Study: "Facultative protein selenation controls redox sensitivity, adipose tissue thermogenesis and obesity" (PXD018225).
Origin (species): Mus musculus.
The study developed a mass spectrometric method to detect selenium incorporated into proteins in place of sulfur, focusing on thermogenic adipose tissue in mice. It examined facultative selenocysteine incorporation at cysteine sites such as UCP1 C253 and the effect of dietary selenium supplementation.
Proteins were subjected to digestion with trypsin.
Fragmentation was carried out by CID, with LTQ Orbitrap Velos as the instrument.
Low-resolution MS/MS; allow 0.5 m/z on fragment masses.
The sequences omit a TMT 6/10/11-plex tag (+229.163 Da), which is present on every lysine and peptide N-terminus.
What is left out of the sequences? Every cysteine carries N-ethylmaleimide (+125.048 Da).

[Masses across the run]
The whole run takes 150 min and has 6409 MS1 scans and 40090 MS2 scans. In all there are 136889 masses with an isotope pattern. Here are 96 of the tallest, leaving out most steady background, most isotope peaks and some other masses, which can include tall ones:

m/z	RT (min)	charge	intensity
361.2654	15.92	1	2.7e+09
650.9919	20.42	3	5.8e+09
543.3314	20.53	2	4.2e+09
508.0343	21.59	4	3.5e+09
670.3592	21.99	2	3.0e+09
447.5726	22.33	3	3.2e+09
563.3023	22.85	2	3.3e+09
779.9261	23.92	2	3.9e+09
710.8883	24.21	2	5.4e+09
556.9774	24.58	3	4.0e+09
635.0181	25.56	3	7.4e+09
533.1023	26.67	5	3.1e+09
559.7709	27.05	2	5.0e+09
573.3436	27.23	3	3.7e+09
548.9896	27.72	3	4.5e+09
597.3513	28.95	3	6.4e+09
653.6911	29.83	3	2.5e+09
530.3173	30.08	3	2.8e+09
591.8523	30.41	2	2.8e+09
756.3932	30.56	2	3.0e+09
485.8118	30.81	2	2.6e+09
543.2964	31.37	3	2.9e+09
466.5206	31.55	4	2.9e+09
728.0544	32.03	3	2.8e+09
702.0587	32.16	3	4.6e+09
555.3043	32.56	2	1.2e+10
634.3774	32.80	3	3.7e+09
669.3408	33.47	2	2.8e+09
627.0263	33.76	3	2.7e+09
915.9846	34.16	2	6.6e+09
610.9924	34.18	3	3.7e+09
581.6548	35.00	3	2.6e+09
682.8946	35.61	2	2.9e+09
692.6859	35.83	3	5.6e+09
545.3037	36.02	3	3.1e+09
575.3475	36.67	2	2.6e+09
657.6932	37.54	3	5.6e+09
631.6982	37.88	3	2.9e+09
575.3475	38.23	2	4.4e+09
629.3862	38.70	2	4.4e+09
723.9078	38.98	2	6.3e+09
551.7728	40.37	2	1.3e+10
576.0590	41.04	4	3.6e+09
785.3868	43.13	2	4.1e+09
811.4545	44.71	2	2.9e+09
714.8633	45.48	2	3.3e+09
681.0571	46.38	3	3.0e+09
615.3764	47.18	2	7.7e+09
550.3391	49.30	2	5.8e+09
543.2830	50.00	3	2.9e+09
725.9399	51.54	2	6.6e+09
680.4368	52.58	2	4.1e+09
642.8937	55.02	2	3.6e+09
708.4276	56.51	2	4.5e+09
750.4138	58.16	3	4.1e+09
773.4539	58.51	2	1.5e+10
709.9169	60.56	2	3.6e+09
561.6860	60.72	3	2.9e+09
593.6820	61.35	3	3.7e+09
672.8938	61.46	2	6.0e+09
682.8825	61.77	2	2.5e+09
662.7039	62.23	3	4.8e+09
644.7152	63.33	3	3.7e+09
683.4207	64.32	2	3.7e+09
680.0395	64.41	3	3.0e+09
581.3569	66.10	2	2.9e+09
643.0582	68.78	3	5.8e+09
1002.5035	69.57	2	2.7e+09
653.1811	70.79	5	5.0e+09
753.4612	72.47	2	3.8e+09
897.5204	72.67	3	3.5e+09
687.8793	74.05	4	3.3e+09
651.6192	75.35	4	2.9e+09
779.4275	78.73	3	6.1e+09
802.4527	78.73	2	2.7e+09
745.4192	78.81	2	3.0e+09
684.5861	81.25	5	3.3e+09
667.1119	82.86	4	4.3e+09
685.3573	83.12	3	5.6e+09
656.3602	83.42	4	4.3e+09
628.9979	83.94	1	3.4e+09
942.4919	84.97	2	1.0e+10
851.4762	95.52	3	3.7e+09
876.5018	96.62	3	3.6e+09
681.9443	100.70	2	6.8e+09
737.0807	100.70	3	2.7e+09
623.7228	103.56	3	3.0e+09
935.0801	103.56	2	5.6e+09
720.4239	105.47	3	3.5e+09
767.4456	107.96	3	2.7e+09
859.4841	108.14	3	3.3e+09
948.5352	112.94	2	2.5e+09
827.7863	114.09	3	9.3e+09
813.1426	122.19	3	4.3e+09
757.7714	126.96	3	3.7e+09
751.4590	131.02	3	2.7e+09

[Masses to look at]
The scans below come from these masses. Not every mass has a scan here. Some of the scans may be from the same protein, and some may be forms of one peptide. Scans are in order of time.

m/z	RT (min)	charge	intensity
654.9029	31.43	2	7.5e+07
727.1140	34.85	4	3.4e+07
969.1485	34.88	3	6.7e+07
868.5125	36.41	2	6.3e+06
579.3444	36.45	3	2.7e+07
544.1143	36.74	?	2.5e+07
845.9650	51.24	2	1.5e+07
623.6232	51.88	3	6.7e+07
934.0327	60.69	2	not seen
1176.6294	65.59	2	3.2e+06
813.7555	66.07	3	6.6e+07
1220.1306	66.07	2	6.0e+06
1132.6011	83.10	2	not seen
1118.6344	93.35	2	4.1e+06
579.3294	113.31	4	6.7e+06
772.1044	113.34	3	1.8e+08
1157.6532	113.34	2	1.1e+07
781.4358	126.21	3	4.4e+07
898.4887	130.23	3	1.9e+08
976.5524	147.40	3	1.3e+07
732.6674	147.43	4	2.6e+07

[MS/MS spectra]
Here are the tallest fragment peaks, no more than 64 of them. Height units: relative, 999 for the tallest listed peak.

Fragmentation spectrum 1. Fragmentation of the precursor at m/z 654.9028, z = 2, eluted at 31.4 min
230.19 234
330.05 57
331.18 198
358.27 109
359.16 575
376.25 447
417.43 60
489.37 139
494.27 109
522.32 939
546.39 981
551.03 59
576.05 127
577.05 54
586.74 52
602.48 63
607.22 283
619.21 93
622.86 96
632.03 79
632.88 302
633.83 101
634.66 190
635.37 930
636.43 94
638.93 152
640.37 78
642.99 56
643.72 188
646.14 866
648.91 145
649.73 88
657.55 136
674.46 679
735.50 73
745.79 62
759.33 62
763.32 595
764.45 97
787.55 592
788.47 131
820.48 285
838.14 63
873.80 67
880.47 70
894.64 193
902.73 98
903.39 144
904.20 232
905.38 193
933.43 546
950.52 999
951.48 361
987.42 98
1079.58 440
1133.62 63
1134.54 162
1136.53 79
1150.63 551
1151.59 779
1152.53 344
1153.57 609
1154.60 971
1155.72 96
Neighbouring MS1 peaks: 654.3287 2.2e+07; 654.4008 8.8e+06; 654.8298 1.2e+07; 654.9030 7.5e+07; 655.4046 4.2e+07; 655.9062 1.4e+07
Assigned peaks:
376.25 → y1 +K
489.37 → y2 +L
546.39 → y3 +G
674.46 → y4 +Q
787.55 → y5 +I
950.52 → y6 +Y
359.16 → b1 +E
522.32 → b2 +Y
635.37 → b3 +I
763.32 → b4 +Q
820.48 → b5 +G
933.43 → b6 +L
358.27 → y1-H2O
331.18 → a1
494.27 → a2
607.22 → a3
735.50 → a4
646.14 → precursor-H2O 2+
636.43 → b3 isotope
764.45 → b4 isotope
788.47 → y5 isotope
951.48 → y6 isotope
Potential peptides:
1. EYIQGLK: 99%

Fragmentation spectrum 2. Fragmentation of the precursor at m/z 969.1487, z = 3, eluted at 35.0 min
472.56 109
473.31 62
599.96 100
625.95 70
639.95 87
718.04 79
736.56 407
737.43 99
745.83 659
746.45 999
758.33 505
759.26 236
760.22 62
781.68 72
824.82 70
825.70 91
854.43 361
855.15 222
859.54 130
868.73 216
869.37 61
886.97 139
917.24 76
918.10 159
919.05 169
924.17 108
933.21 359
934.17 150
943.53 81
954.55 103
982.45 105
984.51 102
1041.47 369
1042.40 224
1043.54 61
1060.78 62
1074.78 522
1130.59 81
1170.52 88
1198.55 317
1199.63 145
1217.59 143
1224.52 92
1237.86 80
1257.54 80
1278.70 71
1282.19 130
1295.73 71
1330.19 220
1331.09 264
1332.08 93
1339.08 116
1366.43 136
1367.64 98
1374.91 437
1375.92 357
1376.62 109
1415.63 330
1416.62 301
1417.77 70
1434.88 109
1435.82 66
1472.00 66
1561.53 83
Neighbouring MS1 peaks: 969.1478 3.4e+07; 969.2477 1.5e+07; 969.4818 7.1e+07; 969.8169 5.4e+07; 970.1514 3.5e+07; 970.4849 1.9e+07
Assigned peaks:
758.33 → y7
984.51 → y9 +PE
1041.47 → y10 +G
1170.52 → y11 +E
1257.54 → y12 +S
1415.63 → y14 +AS
1282.19 → y24 2+
855.15 → y24 3+
1278.70 → b9
639.95 → b9 2+
745.83 → b11 2+ +PD
781.68 → b12 2+ +A
824.82 → b13 2+ +S
868.73 → b14 2+ +S
933.21 → b15 2+ +E
1237.86 → b21 2+
1331.09 → b23 2+ +GE
1366.43 → b24 2+ +A
869.37 → y8-H2O
859.54 → b14-H2O 2+
924.17 → b15-H2O 2+
1074.78 → b18 2+ or b7
759.26 → y7 isotope
1042.40 → y10 isotope
1416.62 → y14 isotope
Potential peptides:
1. IVERPYSGFPDASSEGPEPTQGEAR: 99%

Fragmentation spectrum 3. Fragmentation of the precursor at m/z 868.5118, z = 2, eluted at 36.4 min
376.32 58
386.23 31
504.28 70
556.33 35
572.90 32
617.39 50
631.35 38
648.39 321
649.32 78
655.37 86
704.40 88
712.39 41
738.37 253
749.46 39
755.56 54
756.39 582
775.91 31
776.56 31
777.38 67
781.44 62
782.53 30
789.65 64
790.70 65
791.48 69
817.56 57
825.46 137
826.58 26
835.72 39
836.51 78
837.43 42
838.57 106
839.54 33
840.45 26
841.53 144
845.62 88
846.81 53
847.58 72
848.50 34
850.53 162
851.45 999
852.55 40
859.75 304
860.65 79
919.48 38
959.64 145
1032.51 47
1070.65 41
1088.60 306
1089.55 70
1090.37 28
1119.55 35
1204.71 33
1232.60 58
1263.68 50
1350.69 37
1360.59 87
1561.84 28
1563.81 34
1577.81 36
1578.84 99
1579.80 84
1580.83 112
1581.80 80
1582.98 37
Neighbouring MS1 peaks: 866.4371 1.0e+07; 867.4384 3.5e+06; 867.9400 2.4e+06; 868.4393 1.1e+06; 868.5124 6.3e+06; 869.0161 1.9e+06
Assigned peaks:
376.32 → y1 +K
504.28 → y2 +Q
617.39 → y3 +I
704.40 → y4 +S
817.56 → y5 +L
959.64 → y7 +AA
1088.60 → y8 +E
1350.69 → y10 +FD
386.23 → b1 +R
648.39 → b3 +FD
777.38 → b4 +E
919.48 → b6 +AA
1032.51 → b7 +L
1119.55 → b8 +S
1232.60 → b9 +I
1360.59 → b10 +Q
1070.65 → y8-H2O
631.35 → b3-NH3
749.46 → a4
1204.71 → a9
859.75 → precursor-H2O 2+
649.32 → b3 isotope
1089.55 → y8 isotope
Potential peptides:
1. RFDEAALSIQK: 99%

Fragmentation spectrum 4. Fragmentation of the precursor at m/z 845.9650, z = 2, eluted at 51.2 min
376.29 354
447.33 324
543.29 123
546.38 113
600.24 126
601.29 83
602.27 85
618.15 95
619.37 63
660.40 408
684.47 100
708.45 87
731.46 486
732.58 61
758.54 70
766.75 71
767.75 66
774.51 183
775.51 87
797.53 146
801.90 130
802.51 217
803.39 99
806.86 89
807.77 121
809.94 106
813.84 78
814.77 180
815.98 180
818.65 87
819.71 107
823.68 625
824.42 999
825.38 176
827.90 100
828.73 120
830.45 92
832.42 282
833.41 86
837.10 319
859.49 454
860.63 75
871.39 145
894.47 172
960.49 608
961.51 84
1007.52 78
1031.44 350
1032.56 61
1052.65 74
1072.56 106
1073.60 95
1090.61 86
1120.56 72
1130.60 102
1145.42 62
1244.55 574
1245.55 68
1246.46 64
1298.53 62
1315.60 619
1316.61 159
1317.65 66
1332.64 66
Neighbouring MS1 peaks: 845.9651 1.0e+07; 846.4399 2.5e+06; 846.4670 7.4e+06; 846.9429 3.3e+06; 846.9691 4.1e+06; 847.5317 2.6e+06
Assigned peaks:
960.49 → y10
802.51 → b5
1130.60 → b9
543.29 → y5-H2O
774.51 → a5
731.46 → y7 or b4
1073.60 → y11 or b8
837.10 → precursor-H2O 2+
803.39 → b5 isotope
961.51 → y10 isotope
Potential peptides:
1. MWALATGLGSEGIR: 45%
2. MWLAATGLGSEGIR: 15%
The peaks leave doubt about the order of one residue pair.

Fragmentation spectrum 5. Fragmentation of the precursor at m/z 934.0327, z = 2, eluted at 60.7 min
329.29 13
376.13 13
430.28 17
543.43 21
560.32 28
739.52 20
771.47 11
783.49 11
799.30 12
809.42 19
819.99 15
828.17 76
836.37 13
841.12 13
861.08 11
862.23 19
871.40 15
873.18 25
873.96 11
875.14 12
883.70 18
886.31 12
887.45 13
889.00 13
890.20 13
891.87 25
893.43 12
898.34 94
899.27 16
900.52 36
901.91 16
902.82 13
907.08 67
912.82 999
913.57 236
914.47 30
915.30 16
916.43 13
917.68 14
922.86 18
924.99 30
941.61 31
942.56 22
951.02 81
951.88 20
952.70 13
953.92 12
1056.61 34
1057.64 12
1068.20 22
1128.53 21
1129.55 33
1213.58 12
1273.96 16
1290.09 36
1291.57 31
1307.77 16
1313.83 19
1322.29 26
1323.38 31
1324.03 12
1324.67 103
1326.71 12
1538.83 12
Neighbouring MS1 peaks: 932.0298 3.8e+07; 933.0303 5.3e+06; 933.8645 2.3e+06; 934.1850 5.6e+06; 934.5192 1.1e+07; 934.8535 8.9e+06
Assigned peaks:
560.32 → y5
1128.53 → y11
1324.67 → y13 +PV
543.43 → b3 +VTI
924.99 → precursor-H2O 2+
Potential peptides:
1. VTIPVPAGVEDGQTVR: 65%

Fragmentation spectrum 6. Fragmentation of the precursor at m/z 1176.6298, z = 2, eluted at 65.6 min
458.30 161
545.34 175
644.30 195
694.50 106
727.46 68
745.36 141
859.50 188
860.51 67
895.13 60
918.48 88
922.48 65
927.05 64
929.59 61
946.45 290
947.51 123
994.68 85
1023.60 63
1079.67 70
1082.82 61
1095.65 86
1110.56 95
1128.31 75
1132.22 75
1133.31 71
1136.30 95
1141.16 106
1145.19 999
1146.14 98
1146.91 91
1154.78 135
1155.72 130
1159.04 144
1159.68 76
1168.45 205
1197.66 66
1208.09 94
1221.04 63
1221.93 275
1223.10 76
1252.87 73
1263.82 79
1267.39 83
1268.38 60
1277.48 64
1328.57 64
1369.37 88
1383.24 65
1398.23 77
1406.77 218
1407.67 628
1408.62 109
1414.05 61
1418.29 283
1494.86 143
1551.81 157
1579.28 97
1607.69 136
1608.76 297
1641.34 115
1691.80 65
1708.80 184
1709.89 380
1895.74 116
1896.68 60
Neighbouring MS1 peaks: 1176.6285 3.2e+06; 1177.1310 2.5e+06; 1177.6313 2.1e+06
Assigned peaks:
1095.65 → y9
1406.77 → y12 +PLT
1607.69 → y15 +GGS
1708.80 → y16 +T
458.30 → b2 +VE
545.34 → b3 +S
644.30 → b4 +V
745.36 → b5 +T
859.50 → b7 +GG
946.45 → b8 +S
1691.80 → y16-NH3
727.46 → b5-H2O
918.48 → a8
1168.45 → precursor-NH3 2+
860.51 → b7 isotope
947.51 → b8 isotope
Potential peptides:
1. VESVTGGSPLTNQYYLAAPR: 90%

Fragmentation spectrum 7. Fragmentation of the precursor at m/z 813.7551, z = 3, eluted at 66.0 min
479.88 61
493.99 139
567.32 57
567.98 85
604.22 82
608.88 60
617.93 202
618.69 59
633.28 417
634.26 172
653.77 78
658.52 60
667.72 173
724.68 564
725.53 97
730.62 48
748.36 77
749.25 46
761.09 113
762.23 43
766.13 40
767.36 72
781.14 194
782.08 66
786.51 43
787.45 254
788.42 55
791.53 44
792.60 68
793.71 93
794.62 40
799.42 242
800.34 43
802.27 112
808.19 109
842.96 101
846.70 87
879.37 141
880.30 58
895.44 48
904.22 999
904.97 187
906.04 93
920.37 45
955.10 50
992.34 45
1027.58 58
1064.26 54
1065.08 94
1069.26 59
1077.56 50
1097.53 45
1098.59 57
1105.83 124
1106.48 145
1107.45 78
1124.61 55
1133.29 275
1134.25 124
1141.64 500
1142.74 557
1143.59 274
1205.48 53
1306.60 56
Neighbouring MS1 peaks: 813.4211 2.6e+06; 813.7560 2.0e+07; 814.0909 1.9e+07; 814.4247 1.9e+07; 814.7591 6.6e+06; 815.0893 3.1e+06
Assigned peaks:
633.28 → y4
748.36 → y5 +D
879.37 → y6 +M
992.34 → y7 +I
1106.48 → y8 +N
1205.48 → y9 +V
1306.60 → y10 +T
653.77 → y10 2+
1027.58 → y14 2+
493.99 → b5 2+
567.32 → b6 2+ +F
617.93 → b7 2+ +T
667.72 → b8 2+ +V
724.68 → b9 2+ +N
781.14 → b10 2+ +I
846.70 → b11 2+ +M
904.22 → b12 2+ +D
1133.29 → b15 2+ +TCE
634.26 → y4 isotope
749.25 → y5 isotope
880.30 → y6 isotope
1107.45 → y8 isotope
Potential peptides:
1. GVNKEFTVNIMDTCER: 99%

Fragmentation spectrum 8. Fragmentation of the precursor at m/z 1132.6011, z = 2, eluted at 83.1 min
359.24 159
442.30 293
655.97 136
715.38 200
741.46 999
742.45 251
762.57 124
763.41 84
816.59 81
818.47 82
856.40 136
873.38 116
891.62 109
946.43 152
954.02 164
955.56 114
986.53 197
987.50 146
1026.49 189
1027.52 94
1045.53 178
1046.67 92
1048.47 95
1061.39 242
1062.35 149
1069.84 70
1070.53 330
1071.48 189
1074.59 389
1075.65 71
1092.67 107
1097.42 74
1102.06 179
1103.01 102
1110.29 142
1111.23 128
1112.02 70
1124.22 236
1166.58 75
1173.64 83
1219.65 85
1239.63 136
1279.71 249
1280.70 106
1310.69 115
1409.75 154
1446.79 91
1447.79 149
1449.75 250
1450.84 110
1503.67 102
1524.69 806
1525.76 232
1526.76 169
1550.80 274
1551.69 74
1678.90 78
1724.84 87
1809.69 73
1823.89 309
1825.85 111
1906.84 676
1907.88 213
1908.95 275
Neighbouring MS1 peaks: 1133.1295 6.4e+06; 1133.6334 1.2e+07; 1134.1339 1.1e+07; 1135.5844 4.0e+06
Assigned peaks:
762.57 → y5
891.62 → y6 +Q[Deamidated]
1219.65 → y9 +QSI
1446.79 → y12 +GAV
1906.84 → y16
954.02 → y16 2+
818.47 → b5
946.43 → b7 +GA
1045.53 → b8 +V
1173.64 → b9 +Q
359.24 → y1-NH3
986.53 → y7-H2O
1074.59 → y8-NH3
987.50 → y7-H2O isotope
1046.67 → b8 isotope
1075.65 → y8-NH3 isotope
1907.88 → y16 isotope
Potential peptides:
1. QAEMEGAVQSIQ[Deamidated]GELSK: 75%

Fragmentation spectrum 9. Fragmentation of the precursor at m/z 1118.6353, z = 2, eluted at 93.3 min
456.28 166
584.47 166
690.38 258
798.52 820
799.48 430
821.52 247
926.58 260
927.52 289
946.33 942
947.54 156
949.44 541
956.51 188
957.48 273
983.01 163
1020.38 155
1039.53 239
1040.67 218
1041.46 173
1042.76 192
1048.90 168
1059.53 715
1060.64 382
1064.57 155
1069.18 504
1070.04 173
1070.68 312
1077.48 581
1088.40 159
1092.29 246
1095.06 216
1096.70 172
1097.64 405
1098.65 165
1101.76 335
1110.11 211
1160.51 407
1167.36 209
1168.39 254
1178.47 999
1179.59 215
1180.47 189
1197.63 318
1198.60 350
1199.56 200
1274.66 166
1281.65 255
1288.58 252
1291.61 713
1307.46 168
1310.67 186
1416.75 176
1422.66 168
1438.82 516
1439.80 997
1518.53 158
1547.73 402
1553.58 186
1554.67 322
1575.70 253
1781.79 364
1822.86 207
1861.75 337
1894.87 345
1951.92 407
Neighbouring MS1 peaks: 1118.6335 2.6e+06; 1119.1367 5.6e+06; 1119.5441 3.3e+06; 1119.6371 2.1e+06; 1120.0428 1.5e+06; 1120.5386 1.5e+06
Assigned peaks:
956.51 → y8
1197.63 → y10 +QL
1310.67 → y11 +I
1438.82 → y12 +Q
1553.58 → y13 +D
456.28 → b2 +II
584.47 → b4 +GA
798.52 → b6 +VD
926.58 → b7 +Q
1039.53 → b8 +I
799.48 → b6 isotope
Potential peptides:
1. IIGAVDQIQLTQAQLEE[Dehydrated]R: 35%
2. IIGAVDQIQLTQAQLE[Dehydrated]ER: 30%
3. IIGAVDQIQLT[Dehydrated]QAQLEER: 20%
The doubt is over which residue is modified.

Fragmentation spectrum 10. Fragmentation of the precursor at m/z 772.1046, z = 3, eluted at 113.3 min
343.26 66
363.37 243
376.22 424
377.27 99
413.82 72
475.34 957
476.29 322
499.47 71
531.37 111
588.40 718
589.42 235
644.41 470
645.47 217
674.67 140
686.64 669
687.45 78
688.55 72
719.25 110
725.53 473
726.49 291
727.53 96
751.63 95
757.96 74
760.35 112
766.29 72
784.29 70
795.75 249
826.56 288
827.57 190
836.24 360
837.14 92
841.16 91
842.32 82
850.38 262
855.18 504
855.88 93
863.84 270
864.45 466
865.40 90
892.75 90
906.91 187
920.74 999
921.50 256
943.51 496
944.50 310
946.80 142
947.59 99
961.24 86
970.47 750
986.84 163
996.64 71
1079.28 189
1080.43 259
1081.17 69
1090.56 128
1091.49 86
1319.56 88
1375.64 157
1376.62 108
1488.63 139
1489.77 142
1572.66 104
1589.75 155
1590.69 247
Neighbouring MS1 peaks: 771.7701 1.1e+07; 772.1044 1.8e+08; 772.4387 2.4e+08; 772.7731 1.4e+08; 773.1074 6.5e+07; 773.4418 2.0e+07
Assigned peaks:
376.22 → y1 +K
475.34 → y2 +V
588.40 → y3 +L
725.53 → y4 +H
363.37 → y4 2+
826.56 → y5 +T
413.82 → y5 2+
996.64 → y7 +GL
686.64 → y9 2+ +FC
836.24 → y12 2+ +PSD
892.75 → y13 2+ +L
986.84 → y15 2+ +ST
343.26 → b1 +L
531.37 → b3 +ST
644.41 → b4 +L
943.51 → b7 +PSD
1090.56 → b8 +F
1375.64 → b10 +CG
1488.63 → b11 +L
1589.75 → b12 +T
795.75 → b12 2+
863.84 → b13 2+ +H
920.74 → b14 2+ +L
970.47 → b15 2+ +V
855.18 → b13-H2O 2+
961.24 → b15-H2O 2+
766.29 → precursor-H2O 3+
377.27 → y1 isotope
476.29 → y2 isotope
589.42 → y3 isotope
645.47 → b4 isotope
726.49 → y4 isotope
827.57 → y5 isotope
944.50 → b7 isotope
1091.49 → b8 isotope
1376.62 → b10 isotope
1489.77 → b11 isotope
Potential peptides:
1. LSTLPSDFCGLTHLVK: 99%

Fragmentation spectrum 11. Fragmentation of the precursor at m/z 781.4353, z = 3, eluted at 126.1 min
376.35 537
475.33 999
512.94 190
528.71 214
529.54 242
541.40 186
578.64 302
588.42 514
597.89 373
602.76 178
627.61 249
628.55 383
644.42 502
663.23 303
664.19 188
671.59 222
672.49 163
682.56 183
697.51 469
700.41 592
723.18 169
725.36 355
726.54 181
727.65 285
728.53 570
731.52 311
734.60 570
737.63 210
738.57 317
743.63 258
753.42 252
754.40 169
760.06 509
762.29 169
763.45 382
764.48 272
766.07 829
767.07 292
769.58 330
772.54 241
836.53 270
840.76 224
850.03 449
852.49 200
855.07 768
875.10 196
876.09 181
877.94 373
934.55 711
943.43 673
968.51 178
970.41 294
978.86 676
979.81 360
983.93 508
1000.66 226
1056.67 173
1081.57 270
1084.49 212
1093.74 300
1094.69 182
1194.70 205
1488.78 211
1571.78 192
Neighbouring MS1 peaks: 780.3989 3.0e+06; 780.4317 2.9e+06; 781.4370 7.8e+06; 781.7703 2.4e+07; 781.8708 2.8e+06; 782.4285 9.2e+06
Against scan 10, the neutral mass is about 27.99 Da heavier. The peaks in common include scan 10's b4, b7, b11, y1, y2, y3 and y4. Moved by the same mass, divided by the ion's charge: that scan's b13 2+ to 877.94, b14 2+ to 934.55, y9 2+ to 700.41, y12 2+ to 850.03, y15 2+ to 1000.66.
Assigned peaks:
376.35 → y1 +K
475.33 → y2 +V
588.42 → y3 +L
725.36 → y4 +H
512.94 → y7 2+ +GLT[Formyl]
700.41 → y9 2+ +FC
850.03 → y12 2+ +PSD
1000.66 → y15 2+ +STL
644.42 → b4
943.43 → b7 +PSD
1488.78 → b11
877.94 → b13 2+ +T[Formyl]H
934.55 → b14 2+ +L
983.93 → b15 2+ +V
836.53 → y5-H2O
726.54 → y4 isotope
Potential peptides:
1. LSTLPSDFCGLT[Formyl]HLVK: 85%

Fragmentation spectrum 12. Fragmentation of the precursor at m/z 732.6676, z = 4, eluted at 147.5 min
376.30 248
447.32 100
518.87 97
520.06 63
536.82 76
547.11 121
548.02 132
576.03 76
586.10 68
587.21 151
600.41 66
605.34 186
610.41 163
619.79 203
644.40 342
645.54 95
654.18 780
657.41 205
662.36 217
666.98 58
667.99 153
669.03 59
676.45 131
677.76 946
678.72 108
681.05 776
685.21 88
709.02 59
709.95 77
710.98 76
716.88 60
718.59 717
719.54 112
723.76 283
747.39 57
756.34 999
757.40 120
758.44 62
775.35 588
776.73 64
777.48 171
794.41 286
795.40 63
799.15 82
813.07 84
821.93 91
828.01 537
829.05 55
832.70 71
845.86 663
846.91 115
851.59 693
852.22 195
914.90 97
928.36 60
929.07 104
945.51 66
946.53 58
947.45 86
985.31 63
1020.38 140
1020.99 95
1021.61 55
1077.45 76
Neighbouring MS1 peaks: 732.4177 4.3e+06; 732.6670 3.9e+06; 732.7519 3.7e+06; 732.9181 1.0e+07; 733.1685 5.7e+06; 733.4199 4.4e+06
Assigned peaks:
376.30 → y1 +K
447.32 → y2 +A
605.34 → y4 +GT
662.36 → y5 +G
775.35 → y6 +L
985.31 → b16 2+
1020.38 → b17 2+ +A
681.05 → b17 3+
718.59 → b18 3+ +I
756.34 → b19 3+ +L
794.41 → b21 3+ +GG
828.01 → b22 3+ +T
851.59 → b23 3+ +A
Potential peptides:
1. RDGADIHSDLFISIAQAILGGTAK: 90%

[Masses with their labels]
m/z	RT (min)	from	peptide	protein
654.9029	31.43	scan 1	EYIQGLK	Retsat
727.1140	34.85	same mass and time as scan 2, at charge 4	IVERPYSGFPDASSEGPEPTQGEAR	Cavin1
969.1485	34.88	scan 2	IVERPYSGFPDASSEGPEPTQGEAR	Cavin1
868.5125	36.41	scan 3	RFDEAALSIQK	Napg
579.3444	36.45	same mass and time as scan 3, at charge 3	RFDEAALSIQK	Napg
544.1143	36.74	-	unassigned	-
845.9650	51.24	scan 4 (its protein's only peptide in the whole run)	MWALATGLGSEGIR (only a guess)	Plekhg4, if the peptide is right (rests on one peptide)
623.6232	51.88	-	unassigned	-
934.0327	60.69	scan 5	VTIPVPAGVEDGQTVR (uncertain)	Dnaja3, if the peptide is right
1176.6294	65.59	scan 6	VESVTGGSPLTNQYYLAAPR	Retsat
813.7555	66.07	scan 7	GVNKEFTVNIMDTCER	Dnaja3
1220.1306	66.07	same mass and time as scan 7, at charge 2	GVNKEFTVNIMDTCER	Dnaja3
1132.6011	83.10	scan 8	QAEMEGAVQSIQ[Deamidated]GELSK (uncertain)	Cavin1, if the peptide is right
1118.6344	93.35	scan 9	IIGAVDQIQLTQAQLEE[Dehydrated]R (site uncertain)	Cavin1
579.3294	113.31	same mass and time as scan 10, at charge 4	LSTLPSDFCGLTHLVK	Lrrc59
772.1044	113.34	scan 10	LSTLPSDFCGLTHLVK	Lrrc59
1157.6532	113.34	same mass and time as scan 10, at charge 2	LSTLPSDFCGLTHLVK	Lrrc59
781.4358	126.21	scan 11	LSTLPSDFCGLT[Formyl]HLVK	Lrrc59
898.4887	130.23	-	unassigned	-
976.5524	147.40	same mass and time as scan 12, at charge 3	RDGADIHSDLFISIAQAILGGTAK	Dnaja3
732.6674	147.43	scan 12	RDGADIHSDLFISIAQAILGGTAK	Dnaja3

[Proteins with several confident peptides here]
- Scans 1 and 6: 2 peptides of All-trans-retinol 13,14-reductase (Retsat, Q64FW2). These scans cover residues 174-180 and 511-530 of its 609 residues.
- Scans 2 and 9: 2 peptides of Caveolae-associated protein 1 (Cavin1, O54724). These scans cover residues 8-32 and 63-80 of its 392 residues. Scan 8 may belong here too.
- Scans 7 and 12: 2 peptides of DnaJ homolog subfamily A member 3, mitochondrial (Dnaja3, Q99M87). These scans cover residues 223-238 and 341-364 of its 480 residues. Scan 5 may belong here too.